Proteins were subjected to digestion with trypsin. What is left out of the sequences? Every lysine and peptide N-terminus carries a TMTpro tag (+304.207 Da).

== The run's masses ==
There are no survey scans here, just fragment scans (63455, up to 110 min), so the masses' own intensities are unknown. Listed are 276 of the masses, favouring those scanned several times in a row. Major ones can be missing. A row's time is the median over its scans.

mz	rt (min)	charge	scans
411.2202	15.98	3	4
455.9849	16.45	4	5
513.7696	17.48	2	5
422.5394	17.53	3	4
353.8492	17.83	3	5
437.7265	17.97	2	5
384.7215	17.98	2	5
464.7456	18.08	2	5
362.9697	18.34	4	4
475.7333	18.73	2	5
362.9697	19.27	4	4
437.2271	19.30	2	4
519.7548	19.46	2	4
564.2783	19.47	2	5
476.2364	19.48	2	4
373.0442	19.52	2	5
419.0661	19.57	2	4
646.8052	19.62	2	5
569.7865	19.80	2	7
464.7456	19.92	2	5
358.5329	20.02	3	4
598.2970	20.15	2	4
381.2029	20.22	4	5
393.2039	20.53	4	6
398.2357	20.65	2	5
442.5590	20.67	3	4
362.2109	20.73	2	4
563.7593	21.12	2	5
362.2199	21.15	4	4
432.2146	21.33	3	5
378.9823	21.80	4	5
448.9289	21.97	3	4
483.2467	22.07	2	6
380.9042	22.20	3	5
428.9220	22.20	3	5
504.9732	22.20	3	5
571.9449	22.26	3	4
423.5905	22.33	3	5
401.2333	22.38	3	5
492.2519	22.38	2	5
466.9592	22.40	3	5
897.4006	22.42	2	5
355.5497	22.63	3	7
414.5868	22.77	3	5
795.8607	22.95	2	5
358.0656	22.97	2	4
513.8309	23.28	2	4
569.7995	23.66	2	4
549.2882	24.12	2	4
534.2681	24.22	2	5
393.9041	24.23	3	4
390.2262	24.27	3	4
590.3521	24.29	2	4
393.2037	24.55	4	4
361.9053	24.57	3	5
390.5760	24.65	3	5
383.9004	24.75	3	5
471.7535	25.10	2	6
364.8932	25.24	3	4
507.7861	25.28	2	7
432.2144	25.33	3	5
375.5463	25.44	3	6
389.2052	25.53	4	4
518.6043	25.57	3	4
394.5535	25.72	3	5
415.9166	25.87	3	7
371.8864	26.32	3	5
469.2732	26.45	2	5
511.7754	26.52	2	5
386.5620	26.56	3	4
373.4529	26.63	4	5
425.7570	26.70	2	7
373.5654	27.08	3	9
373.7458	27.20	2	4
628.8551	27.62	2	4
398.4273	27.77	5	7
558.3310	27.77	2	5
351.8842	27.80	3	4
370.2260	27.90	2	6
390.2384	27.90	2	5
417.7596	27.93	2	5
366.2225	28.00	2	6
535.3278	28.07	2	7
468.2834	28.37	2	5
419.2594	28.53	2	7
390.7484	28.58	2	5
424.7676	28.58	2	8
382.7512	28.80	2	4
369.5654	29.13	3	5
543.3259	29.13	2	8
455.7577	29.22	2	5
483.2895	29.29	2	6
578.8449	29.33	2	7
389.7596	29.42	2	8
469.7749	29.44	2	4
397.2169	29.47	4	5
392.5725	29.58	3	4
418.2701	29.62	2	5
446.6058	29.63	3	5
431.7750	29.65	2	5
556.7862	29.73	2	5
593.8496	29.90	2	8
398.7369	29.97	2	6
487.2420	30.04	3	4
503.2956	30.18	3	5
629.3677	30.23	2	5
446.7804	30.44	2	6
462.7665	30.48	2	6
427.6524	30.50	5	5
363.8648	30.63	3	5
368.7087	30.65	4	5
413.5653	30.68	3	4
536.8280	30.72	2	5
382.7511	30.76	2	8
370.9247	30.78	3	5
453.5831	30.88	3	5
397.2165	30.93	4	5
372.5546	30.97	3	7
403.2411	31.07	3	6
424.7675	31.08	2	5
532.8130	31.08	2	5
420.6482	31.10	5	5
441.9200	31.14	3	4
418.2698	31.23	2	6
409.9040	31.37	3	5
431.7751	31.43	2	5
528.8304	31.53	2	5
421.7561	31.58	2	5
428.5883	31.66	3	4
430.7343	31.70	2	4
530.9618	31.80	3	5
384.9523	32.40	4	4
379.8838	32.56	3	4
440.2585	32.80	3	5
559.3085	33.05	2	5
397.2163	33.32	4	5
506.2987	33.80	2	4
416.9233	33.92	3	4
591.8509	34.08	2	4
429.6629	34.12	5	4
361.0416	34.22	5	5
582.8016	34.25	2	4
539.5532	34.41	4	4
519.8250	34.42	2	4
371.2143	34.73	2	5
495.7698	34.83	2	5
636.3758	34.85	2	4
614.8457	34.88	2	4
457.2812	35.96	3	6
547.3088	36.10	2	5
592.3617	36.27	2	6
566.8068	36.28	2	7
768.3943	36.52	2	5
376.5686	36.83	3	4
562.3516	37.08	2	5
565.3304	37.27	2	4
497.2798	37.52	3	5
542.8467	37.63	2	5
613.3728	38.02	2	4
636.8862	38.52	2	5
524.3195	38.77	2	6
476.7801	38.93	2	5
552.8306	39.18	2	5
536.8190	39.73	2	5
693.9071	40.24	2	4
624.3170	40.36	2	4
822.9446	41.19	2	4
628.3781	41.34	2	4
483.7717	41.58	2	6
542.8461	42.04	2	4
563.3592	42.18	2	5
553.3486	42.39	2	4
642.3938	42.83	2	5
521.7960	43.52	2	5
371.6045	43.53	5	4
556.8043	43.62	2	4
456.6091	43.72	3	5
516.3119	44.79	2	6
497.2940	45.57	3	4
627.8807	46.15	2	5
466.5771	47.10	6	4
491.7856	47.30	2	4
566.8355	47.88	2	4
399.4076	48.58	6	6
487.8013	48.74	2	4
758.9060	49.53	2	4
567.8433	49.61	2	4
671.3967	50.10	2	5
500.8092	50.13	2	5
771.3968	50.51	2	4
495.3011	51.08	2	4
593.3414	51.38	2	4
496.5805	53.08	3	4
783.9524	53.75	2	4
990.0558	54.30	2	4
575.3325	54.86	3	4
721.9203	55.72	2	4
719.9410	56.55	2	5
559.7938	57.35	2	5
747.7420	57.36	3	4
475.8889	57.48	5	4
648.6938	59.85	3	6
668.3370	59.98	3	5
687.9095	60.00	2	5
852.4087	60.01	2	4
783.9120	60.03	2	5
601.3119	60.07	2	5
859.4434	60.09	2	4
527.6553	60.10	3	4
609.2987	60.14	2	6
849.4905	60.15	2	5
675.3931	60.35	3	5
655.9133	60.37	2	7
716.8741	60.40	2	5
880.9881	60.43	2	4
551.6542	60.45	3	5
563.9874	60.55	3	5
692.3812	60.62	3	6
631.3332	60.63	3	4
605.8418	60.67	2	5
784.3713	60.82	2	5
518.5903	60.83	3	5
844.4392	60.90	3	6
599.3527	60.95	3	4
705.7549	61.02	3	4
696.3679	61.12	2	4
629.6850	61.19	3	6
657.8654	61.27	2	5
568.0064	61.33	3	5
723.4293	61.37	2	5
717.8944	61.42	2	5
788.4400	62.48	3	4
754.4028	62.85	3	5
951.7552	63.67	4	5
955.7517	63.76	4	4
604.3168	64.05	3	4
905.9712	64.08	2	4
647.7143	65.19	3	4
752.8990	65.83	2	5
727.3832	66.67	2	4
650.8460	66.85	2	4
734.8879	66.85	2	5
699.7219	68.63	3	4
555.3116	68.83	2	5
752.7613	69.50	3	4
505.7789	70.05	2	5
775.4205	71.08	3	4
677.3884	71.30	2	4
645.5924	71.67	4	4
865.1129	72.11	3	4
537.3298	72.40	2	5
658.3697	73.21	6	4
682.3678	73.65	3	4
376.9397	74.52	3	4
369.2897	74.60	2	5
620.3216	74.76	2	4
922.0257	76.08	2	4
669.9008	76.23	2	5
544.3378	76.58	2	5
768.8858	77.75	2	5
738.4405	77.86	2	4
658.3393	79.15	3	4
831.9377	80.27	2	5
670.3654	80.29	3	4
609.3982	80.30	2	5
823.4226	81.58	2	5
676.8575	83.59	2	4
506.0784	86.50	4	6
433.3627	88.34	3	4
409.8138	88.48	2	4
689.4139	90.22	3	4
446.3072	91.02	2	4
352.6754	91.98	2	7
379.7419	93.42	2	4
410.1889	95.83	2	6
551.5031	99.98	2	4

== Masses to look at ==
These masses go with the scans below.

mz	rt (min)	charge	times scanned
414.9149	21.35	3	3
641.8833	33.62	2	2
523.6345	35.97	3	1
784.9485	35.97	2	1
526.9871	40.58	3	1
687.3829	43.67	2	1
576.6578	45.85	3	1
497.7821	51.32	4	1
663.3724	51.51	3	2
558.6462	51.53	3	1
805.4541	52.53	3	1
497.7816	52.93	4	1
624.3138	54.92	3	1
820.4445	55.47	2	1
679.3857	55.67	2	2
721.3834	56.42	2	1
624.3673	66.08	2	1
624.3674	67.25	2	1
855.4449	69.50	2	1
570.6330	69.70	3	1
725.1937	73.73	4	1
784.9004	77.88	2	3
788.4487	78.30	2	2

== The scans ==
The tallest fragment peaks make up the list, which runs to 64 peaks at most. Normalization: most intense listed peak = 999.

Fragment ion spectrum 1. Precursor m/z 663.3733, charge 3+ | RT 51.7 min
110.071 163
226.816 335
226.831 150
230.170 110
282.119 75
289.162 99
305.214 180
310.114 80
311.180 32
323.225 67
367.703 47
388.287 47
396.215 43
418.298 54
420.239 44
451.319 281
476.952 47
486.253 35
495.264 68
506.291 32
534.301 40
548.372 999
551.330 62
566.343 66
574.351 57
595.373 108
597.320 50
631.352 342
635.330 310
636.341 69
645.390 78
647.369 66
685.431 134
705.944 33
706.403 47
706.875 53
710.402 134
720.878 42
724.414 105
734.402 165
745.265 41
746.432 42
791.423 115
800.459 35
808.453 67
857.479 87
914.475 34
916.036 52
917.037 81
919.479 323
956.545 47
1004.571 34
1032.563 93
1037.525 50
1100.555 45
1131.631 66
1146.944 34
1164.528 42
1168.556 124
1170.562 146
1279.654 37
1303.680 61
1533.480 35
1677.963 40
Call: GGSEVGQLVGN[+0.9840]HPK
Confidence: 99%
Peak assignments: 548.372 y2 | 919.479 b7 | 635.330 b4 | 451.319 y1 | 305.214 whole tag | 734.402 b5 | 110.071 imm(H) | 685.431 y3 | 791.423 b6 | 1032.563 b8 | 857.479 y5 | 310.114 GN[+0.9840]H internal | 1131.631 b9 | 1303.680 b11 | 706.403 a5 | 956.545 y6 | 720.878 b12 2+ | 800.459 y4 | 1004.571 a8 | 506.291 b3

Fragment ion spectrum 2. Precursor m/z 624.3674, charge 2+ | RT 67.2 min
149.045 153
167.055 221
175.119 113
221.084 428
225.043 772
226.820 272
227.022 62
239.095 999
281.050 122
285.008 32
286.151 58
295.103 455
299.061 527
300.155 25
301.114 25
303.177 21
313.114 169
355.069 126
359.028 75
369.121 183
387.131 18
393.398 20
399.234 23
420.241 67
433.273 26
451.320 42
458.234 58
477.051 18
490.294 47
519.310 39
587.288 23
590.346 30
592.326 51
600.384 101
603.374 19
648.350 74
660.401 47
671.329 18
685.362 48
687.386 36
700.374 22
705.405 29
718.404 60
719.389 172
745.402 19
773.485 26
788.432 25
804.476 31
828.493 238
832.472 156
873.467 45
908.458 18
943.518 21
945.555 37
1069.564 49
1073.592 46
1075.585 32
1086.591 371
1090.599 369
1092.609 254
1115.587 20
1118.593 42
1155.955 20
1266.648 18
Call: DVQ[+0.9840]ALLQR
Confidence: 90%
Peak assignments: 828.493 y7 | 719.389 b4 | 832.472 b5 | 175.119 y1 | 600.384 y5 | 648.350 b3 | 420.241 b1 | 286.151 y2-NH3 | 519.310 b2 | 945.555 b6 | 804.476 a5 | 399.234 y3-NH3 | 303.177 y2

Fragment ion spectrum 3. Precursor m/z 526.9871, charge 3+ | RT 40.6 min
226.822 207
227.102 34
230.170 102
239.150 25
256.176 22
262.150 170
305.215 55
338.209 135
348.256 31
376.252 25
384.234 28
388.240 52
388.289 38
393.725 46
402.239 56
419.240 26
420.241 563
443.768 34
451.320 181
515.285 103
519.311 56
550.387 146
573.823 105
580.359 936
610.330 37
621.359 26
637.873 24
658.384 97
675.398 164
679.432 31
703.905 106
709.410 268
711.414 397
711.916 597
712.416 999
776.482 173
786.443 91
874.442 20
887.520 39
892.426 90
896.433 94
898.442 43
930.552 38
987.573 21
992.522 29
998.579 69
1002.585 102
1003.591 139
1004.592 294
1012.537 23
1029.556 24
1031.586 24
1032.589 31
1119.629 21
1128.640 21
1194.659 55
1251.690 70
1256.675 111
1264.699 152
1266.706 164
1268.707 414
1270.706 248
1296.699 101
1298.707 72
Call: DVRQPEVK
Confidence: 99%
Peak assignments: 580.359 y7 2+ | 420.241 b1 | 451.320 y1 | 776.482 y4 | 550.387 y2 | 338.209 b3 2+ | 515.285 b6 2+ | 658.384 b3-NH3 | 786.443 b4-NH3 | 402.239 b4 2+ | 519.311 b2 | 305.215 whole tag | 393.725 b4-NH3 2+ | 887.520 y5-NH3 | 443.768 y5-H2O 2+ | 679.432 y3 | 384.234 VRQ internal | 1029.556 b6 | 1012.537 b6-NH3 | 1128.640 b7

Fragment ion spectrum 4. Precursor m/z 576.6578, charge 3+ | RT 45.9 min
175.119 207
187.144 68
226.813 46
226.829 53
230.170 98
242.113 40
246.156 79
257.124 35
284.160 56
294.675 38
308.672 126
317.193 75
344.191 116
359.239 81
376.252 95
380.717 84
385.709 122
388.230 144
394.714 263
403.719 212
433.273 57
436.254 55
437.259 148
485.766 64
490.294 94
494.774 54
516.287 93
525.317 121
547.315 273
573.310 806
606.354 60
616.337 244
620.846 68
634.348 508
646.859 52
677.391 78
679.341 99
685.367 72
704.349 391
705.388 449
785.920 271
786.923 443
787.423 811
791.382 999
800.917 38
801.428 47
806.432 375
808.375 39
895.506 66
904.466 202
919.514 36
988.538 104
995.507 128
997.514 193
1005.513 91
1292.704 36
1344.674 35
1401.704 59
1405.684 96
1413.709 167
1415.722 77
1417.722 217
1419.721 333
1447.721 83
Call: MGADEKEAIR
Confidence: 90%
Peak assignments: 175.119 y1 | 525.317 y6 2+ | 679.341 b4 | 359.239 y3 | 685.367 b7 2+ | 620.846 b6 2+ | 436.254 b1 | 646.859 y9 2+ | 808.375 b5 | 1292.704 y9
Probably mixed in: AGGGSATLSM[+15.9949]GQAAAR, 3+, precursor 575.97. Ions: 246.156 y2 | 317.193 y3 | 388.230 y4 | 433.273 b2 | 490.294 b3 | 516.287 y5 | 547.315 b4 | 573.310 y6 | 634.348 b5 | 705.388 b6 | 806.432 b7 | 919.514 b8

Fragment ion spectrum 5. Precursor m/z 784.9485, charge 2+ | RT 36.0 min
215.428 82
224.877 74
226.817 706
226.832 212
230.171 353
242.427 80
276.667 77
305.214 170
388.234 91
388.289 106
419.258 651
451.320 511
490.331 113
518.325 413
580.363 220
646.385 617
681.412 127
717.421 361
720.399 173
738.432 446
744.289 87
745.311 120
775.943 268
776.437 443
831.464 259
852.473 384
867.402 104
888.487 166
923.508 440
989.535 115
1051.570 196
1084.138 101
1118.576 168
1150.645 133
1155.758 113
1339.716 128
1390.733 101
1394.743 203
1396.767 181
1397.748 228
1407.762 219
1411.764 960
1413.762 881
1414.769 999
Call: NVQANGTEK
Confidence: 99%
Peak assignments: 419.258 b1 | 646.385 b3 | 451.320 y1 | 738.432 y4 | 776.437 parent-NH3 2+ | 923.508 y6 | 518.325 b2 | 852.473 y5 | 717.421 b4 | 775.943 parent-H2O 2+ | 831.464 b5 | 580.363 y2 | 1051.570 y7 | 305.214 whole tag | 1118.576 b8 | 888.487 b6 | 1150.645 y8 | 681.412 y3 | 989.535 b7 | 490.331 a2

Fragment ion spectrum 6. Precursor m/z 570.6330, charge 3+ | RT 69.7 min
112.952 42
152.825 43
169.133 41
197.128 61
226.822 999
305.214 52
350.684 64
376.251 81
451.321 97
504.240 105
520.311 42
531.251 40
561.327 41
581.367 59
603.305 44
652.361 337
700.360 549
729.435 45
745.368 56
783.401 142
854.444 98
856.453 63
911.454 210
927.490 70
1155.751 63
Call: AFEMAGVPVEAER
Confidence: 99%
Peak assignments: 700.360 y6 | 652.361 b3 | 911.454 b6 | 783.401 b4 | 504.240 y4 | 854.444 b5 | 376.251 b1 | 927.490 y9 | 350.684 y6 2+ | 856.453 y8 | 197.128 VP internal | 305.214 whole tag | 603.305 y5 | 169.133 VP-CO internal

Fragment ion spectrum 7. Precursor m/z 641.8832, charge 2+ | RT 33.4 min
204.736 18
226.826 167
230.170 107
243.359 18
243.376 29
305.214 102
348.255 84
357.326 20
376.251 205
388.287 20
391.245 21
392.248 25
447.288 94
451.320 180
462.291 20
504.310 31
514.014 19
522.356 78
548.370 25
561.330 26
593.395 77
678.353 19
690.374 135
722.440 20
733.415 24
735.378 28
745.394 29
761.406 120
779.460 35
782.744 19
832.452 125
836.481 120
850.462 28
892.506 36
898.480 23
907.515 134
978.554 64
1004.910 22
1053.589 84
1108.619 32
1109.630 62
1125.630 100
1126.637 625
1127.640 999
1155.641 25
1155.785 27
Call: AAGGEAAK
Confidence: 99%
Peak assignments: 376.251 b1 | 451.320 y1 | 690.374 b5 | 907.515 y7 | 832.452 b7 | 761.406 b6 | 836.481 y6 | 305.214 whole tag | 447.288 b2 | 348.255 a1 | 522.356 y2 | 593.395 y3 | 779.460 y5 | 504.310 b3 | 561.330 b4 | 733.415 a6 | 722.440 y4

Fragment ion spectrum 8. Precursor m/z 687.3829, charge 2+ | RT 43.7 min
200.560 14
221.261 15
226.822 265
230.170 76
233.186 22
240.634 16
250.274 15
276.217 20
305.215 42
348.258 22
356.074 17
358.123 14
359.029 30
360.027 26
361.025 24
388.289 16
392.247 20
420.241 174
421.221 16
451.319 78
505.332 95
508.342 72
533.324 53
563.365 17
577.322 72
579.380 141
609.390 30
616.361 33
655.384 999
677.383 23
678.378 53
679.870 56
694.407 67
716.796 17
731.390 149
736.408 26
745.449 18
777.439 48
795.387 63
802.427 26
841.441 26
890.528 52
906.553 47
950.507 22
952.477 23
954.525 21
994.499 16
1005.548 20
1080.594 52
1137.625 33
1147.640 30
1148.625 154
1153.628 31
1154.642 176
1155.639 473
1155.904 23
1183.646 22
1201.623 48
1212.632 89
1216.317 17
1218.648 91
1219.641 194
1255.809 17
Call: DIM[+15.9949]DAGK
Confidence: 99%
Peak assignments: 655.384 parent-CH4SO 2+ | 420.241 b1 | 731.390 b4-CH4SO | 579.380 y3 | 505.332 a2 | 451.319 y1 | 508.342 y2 | 694.407 y4 | 795.387 b4 | 533.324 b2 | 678.378 parent-H2O 2+ | 890.528 y6-CH4SO | 777.439 y5-CH4SO | 305.215 whole tag | 616.361 b3-CH4SO | 841.441 y5 | 802.427 b5-CH4SO | 677.383 y4-NH3 | 954.525 y6 | 392.247 a1 | 421.221 y5 2+

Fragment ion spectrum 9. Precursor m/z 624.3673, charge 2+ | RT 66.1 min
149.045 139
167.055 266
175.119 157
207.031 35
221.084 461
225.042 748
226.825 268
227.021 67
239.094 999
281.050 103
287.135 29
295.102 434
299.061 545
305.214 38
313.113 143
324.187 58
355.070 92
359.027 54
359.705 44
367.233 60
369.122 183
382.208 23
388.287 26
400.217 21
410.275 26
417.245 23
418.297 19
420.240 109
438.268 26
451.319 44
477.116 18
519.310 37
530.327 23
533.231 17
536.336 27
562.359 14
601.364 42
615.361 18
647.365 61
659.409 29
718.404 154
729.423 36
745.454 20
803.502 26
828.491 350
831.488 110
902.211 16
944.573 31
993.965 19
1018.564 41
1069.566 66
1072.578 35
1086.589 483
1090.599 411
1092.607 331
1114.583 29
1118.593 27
Same precursor as scan 2. A modification may sit on another residue here, which would move the fragments between the two sites. Recurring here: scan 2's b1, b2, y1 and y7.
Call: DVQALLQ[+0.9840]R
Confidence: 99%
Peak assignments: 828.491 y7 | 175.119 y1 | 718.404 b4 | 831.488 b5 | 420.240 b1 | 647.365 b3 | 601.364 y5 | 305.214 whole tag | 519.310 b2 | 729.423 y6 | 944.573 b6 | 287.135 y2-NH3 | 417.245 y3 | 530.327 y4 | 400.217 y3-NH3 | 615.361 parent-H2O 2+

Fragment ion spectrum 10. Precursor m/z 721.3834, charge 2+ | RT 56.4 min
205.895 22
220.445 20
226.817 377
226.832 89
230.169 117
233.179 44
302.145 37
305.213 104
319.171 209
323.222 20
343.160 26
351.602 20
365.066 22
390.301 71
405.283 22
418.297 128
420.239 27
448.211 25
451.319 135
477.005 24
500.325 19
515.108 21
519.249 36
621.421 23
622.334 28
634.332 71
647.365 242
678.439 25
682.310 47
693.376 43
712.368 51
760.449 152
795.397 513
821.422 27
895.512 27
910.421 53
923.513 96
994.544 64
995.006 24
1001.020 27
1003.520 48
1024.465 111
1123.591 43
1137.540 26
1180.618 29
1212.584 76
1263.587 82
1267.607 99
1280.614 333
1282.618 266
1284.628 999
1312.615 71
Call: INDLYAEGSR
Confidence: 99%
Peak assignments: 795.397 y7 | 647.365 b3 | 319.171 y3 | 760.449 b4 | 418.297 b1 | 1024.465 y9 | 305.213 whole tag | 923.513 b5 | 390.301 a1 | 994.544 b6 | 910.421 y8 | 712.368 parent-H2O 2+ | 682.310 y6 | 1123.591 b7 | 302.145 y3-NH3 | 519.249 y5 | 1180.618 b8 | 895.512 a5 | 343.160 NDL internal | 448.211 y4

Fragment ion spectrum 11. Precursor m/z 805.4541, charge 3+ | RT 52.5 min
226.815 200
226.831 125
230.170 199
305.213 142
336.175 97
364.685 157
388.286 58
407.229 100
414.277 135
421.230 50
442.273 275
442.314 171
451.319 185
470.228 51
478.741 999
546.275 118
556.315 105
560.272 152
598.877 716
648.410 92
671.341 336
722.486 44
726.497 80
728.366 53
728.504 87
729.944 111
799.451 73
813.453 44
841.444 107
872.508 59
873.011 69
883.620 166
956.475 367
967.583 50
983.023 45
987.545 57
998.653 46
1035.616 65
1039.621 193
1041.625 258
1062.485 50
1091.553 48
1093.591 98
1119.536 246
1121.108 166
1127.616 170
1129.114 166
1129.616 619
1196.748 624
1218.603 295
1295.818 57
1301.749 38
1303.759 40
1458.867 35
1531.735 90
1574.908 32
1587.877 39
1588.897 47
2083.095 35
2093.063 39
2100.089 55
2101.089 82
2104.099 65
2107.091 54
Call: HNDGLDYVPTDKK
Confidence: 99%
Peak assignments: 478.741 b6 2+ | 598.877 y5 2+ | 1196.748 y5 | 956.475 b6 | 671.341 b3 | 1218.603 b8 | 442.273 b1 | 1119.536 b7 | 451.319 y1 | 442.314 y2 2+ | 883.620 y2 | 364.685 b4 2+ | 560.272 b7 2+ | 305.213 whole tag | 414.277 a1 | 729.944 y7 2+ | 841.444 b5 | 556.315 b2 | 336.175 b3 2+ | 648.410 y6 2+ | 1531.735 b11 | 799.451 parent-H2O 3+ | 873.011 y10 2+ isotope | 872.508 y10 2+ | 1295.818 y6 | 728.366 b4 | 470.228 b6-NH3 2+ | 421.230 b5 2+ | 998.653 y3 | 813.453 a5 | 1458.867 y7

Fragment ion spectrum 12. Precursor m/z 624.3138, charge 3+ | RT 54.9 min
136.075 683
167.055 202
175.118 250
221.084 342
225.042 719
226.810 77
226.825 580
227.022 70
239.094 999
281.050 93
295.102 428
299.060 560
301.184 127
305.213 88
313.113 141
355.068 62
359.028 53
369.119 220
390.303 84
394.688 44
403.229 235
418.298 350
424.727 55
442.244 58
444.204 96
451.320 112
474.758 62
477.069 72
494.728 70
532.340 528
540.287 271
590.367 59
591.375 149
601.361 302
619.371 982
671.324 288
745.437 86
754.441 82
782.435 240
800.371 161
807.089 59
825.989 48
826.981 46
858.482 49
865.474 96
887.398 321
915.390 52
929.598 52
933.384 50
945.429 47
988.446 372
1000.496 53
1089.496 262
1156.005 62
Call: INSYTTSEMHLDR
Confidence: 99%
Peak assignments: 619.371 b3 | 136.075 imm(Y) | 532.340 b2 | 988.446 y8 | 418.298 b1 | 887.398 y7 | 601.361 b3-H2O | 671.324 y5 | 540.287 y4 | 1089.496 y9 | 175.118 y1 | 782.435 b4 | 403.229 y3 | 800.371 y6 | 591.375 a3 | 865.474 b5-H2O | 444.204 y7 2+ | 305.213 whole tag | 390.303 a1 | 754.441 a4 | 494.728 y8 2+

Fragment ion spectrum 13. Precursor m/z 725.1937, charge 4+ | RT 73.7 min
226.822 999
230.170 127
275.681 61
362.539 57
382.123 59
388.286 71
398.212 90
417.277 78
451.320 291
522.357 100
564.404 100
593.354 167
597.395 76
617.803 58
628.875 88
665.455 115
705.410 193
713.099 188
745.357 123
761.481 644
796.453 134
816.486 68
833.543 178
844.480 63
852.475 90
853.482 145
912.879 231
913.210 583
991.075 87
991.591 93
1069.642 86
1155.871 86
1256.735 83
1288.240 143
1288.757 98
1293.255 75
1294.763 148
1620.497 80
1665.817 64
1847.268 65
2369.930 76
Call: SFKVDAFTSIKPAAAK
Confidence: 90%
Peak assignments: 761.481 y5 | 451.320 y1 | 713.099 b11 3+ | 593.354 b5 2+ | 796.453 b9 2+ | 522.357 y2 | 628.875 b6 2+ | 1256.735 b6 | 597.395 y6 2+ | 816.486 b15 3+ | 844.480 b10-NH3 2+

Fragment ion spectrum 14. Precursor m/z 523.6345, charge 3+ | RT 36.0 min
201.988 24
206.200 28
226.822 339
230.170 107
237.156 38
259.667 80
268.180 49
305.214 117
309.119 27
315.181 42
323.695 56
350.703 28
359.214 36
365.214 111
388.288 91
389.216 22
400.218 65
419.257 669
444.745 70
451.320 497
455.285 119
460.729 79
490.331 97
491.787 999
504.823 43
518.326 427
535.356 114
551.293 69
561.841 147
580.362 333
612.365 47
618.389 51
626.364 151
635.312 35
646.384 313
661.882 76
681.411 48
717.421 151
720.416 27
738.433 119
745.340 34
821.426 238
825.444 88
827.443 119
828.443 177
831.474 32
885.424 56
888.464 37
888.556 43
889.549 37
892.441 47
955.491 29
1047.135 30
Same neutral mass as scan 5, in a different charge state and at about the same time. Recurring here: scan 5's b1, b2, b3, b4, y1, y2, y3 and y4.
Call: NVQANGTEK
Confidence: 99%
Peak assignments: 419.257 b1 | 451.320 y1 | 518.326 b2 | 580.362 y2 | 646.384 b3 | 717.421 b4 | 738.433 y4 | 305.214 whole tag | 490.331 a2 | 618.389 a3 | 681.411 y3 | 720.416 y4-H2O

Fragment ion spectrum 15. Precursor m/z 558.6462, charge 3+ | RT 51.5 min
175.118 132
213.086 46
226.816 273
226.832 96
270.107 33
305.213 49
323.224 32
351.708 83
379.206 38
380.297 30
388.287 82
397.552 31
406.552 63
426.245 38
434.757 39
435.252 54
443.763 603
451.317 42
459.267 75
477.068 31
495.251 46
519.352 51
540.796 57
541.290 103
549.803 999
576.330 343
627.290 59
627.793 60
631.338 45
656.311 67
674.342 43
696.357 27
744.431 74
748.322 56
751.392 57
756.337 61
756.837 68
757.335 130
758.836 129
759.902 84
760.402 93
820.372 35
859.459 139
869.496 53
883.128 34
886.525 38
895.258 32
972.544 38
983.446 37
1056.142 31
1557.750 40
Call: GVDPDGTLRGLNR
Confidence: 65%
Peak assignments: 549.803 y10 2+ | 443.763 y8 2+ | 576.330 b3 | 175.118 y1 | 541.290 y10-NH3 2+ | 459.267 y4 | 540.796 y10-H2O 2+ | 435.252 y8-NH3 2+ | 869.496 y8-NH3 | 305.213 whole tag | 213.086 DP internal | 434.757 y8-H2O 2+ | 886.525 y8 | 270.107 PDG internal

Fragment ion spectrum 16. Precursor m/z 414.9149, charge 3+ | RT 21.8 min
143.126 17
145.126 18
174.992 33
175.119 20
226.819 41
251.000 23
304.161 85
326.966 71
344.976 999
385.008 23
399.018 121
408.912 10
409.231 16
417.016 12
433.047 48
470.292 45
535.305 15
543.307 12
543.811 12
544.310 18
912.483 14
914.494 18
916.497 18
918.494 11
Call: unidentified

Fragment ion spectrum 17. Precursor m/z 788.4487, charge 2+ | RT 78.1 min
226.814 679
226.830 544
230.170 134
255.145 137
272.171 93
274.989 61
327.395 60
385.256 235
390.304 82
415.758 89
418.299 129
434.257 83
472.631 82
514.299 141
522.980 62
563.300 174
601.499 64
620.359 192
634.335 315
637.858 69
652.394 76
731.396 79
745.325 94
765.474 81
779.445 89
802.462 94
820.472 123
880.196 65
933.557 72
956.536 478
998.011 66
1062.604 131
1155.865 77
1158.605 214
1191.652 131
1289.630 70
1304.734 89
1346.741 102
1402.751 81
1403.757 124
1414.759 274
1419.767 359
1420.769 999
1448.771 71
Call: LSDISLEELPR
Confidence: 99%
Peak assignments: 956.536 y8 | 385.256 y3 | 1158.605 y10 | 620.359 b3 | 514.299 y4 | 255.145 y2-NH3 | 1062.604 b7 | 1191.652 b8 | 418.299 b1 | 820.472 b5 | 802.462 b5-H2O | 272.171 y2 | 1304.734 b9 | 779.445 parent-H2O 2+ | 390.304 a1 | 933.557 b6

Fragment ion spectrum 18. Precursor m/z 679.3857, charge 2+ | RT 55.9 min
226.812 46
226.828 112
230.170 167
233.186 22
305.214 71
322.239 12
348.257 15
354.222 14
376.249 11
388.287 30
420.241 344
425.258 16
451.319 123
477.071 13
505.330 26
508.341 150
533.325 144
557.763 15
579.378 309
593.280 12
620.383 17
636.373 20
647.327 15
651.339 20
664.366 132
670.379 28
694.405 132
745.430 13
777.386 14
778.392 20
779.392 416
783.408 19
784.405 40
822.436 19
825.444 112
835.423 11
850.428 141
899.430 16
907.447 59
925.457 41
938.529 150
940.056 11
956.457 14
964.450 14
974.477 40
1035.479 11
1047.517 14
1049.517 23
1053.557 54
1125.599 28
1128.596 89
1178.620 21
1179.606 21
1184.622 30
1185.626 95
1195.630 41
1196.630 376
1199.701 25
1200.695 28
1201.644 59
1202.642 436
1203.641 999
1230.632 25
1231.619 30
Against scan 8, this peptide measures about 15.99 Da lighter. Recurring here: that scan's b1, b2, y1, y2, y3 and y4. Shifted by that mass: scan 8's b4 to 779.392, y5 to 825.444, y6 to 938.529.
Call: DIMDAGK
Confidence: 99%
Peak assignments: 779.392 b4 | 420.241 b1 | 579.378 y3 | 508.341 y2 | 938.529 y6 | 533.325 b2 | 850.428 b5 | 694.405 y4 | 664.366 b3 | 451.319 y1 | 825.444 y5 | 305.214 whole tag | 907.447 b6 | 670.379 parent-H2O 2+ | 505.330 a2 | 636.373 a3 | 822.436 a5

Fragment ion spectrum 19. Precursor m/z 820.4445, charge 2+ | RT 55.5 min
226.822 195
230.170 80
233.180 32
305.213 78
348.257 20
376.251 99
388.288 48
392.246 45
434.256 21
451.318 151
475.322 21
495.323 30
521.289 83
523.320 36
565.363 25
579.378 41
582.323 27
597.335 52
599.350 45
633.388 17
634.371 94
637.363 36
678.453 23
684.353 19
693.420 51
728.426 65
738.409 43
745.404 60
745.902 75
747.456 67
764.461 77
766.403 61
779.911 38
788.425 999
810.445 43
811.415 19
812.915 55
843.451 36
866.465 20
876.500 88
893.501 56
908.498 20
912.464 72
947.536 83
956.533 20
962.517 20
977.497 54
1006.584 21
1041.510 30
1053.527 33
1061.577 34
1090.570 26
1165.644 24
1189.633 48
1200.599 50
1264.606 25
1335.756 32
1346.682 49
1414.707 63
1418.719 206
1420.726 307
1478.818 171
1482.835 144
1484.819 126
Call: ESYLN[+0.9840]YNK
Confidence: 90%
Peak assignments: 451.318 y1 | 521.289 b2 | 305.213 whole tag | 912.464 b5 | 728.426 y3 | 843.451 y4 | 565.363 y2 | 434.256 b1 | 956.533 y5 | 684.353 b3

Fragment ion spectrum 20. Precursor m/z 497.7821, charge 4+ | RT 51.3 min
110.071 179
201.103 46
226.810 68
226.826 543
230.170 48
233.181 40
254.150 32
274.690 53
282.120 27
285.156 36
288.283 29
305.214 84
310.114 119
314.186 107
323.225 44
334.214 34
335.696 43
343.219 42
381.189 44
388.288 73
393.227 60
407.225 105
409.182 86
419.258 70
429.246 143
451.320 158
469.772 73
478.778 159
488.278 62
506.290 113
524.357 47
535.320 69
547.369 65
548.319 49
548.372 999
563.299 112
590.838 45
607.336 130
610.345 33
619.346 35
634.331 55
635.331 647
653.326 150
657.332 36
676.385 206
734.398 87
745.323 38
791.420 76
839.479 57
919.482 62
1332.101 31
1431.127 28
The same neutral mass as scan 1, in a different charge state and at about the same time. Recurring here: that scan's b3, b4, b5, b6, b7, y1 and y2.
Call: GGSEVGQLVGN[+0.9840]HPK
Confidence: 95%
Peak assignments: 548.372 y2 | 635.331 b4 | 110.071 imm(H) | 478.778 y6 2+ | 451.320 y1 | 429.246 y5 2+ | 607.336 a4 | 310.114 GN[+0.9840]H internal | 506.290 b3 | 734.398 b5 | 409.182 VGN[+0.9840]H internal | 305.214 whole tag | 791.420 b6 | 419.258 b2 | 535.320 y7 2+ | 488.278 b3-H2O | 919.482 b7 | 274.690 y2 2+ | 590.838 y8-NH3 2+ | 343.219 y3 2+ | 285.156 VGQ internal | 619.346 y9-NH3 2+

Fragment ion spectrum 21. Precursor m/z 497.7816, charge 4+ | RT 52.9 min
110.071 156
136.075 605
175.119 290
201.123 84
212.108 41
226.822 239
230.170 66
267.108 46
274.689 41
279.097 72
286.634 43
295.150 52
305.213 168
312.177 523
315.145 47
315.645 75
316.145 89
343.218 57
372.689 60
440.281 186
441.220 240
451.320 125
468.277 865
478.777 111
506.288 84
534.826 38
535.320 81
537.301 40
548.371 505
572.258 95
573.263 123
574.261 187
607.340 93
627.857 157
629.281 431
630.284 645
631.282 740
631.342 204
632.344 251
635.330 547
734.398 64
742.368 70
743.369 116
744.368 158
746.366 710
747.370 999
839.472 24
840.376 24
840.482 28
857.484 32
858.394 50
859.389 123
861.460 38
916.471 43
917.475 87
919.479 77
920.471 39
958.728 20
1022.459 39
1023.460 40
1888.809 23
Same neutral mass as scan 1, in a different charge state. Recurring here: that scan's b3, b4, b5, b7, y1, y2 and y5.
Call: GGSEVGQLVGN[+0.9840]HPK
Confidence: 95%
Peak assignments: 635.330 b4 | 548.371 y2 | 305.213 whole tag | 627.857 y9 2+ | 110.071 imm(H) | 451.320 y1 | 478.777 y6 2+ | 607.340 a4 | 506.288 b3 | 535.320 y7 2+ | 919.479 b7 | 734.398 b5 | 343.218 y3 2+ | 274.689 y2 2+ | 857.484 y5

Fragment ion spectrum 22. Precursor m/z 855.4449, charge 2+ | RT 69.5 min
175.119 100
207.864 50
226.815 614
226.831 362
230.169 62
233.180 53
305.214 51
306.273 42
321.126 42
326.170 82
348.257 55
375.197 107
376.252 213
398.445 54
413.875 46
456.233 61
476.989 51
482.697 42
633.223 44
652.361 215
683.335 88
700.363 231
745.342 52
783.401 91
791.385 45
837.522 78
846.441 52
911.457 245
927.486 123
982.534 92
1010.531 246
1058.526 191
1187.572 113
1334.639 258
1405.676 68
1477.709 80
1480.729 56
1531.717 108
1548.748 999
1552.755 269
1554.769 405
Same neutral mass as scan 6, at another charge and at about the same time. The peaks in common include scan 6's b1, b3, b4, b6, y6 and y9.
Call: AFEMAGVPVEAER
Confidence: 99%
Peak assignments: 1334.639 y12 | 1010.531 b7 | 911.457 b6 | 700.363 y6 | 652.361 b3 | 376.252 b1 | 1058.526 y10 | 927.486 y9 | 1187.572 y11 | 375.197 y3 | 175.119 y1 | 982.534 a7 | 783.401 b4 | 683.335 y6-NH3 | 326.170 PVE internal | 348.257 a1 | 846.441 parent-H2O 2+ | 305.214 whole tag

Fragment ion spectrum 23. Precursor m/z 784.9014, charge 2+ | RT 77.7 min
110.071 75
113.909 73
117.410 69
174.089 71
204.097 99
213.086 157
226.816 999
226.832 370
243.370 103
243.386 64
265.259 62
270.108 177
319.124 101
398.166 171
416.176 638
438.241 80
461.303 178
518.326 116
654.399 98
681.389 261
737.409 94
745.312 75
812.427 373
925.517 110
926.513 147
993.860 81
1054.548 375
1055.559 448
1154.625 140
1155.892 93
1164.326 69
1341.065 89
Call: GVGYMLEVPDGQ
Confidence: 99%
Peak assignments: 416.176 y4 | 1055.559 b7 isotope | 1054.548 b7 | 812.427 b5 | 681.389 b4 | 461.303 b2 | 270.108 PDG internal | 398.166 y4-H2O | 213.086 PD internal | 518.326 b3 | 925.517 b6 | 319.124 y3 | 204.097 y2

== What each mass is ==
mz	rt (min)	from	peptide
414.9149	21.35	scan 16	unlabelled
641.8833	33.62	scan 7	AAGGEAAK
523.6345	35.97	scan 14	NVQANGTEK
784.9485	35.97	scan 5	NVQANGTEK
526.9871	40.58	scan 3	DVRQPEVK
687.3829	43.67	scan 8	DIM[+15.9949]DAGK
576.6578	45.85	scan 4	MGADEKEAIR
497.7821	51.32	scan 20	GGSEVGQLVGN[+0.9840]HPK
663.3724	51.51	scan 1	GGSEVGQLVGN[+0.9840]HPK
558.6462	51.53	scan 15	GVDPDGTLRGLNR (uncertain)
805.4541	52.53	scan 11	HNDGLDYVPTDKK
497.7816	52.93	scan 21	GGSEVGQLVGN[+0.9840]HPK
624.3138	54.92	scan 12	INSYTTSEMHLDR
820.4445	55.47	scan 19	ESYLN[+0.9840]YNK
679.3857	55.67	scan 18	DIMDAGK
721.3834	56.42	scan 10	INDLYAEGSR
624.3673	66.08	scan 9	DVQALLQ[+0.9840]R
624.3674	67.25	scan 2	DVQ[+0.9840]ALLQR
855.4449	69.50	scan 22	AFEMAGVPVEAER
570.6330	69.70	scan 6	AFEMAGVPVEAER
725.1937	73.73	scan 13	SFKVDAFTSIKPAAAK
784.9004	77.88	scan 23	GVGYMLEVPDGQ
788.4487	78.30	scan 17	LSDISLEELPR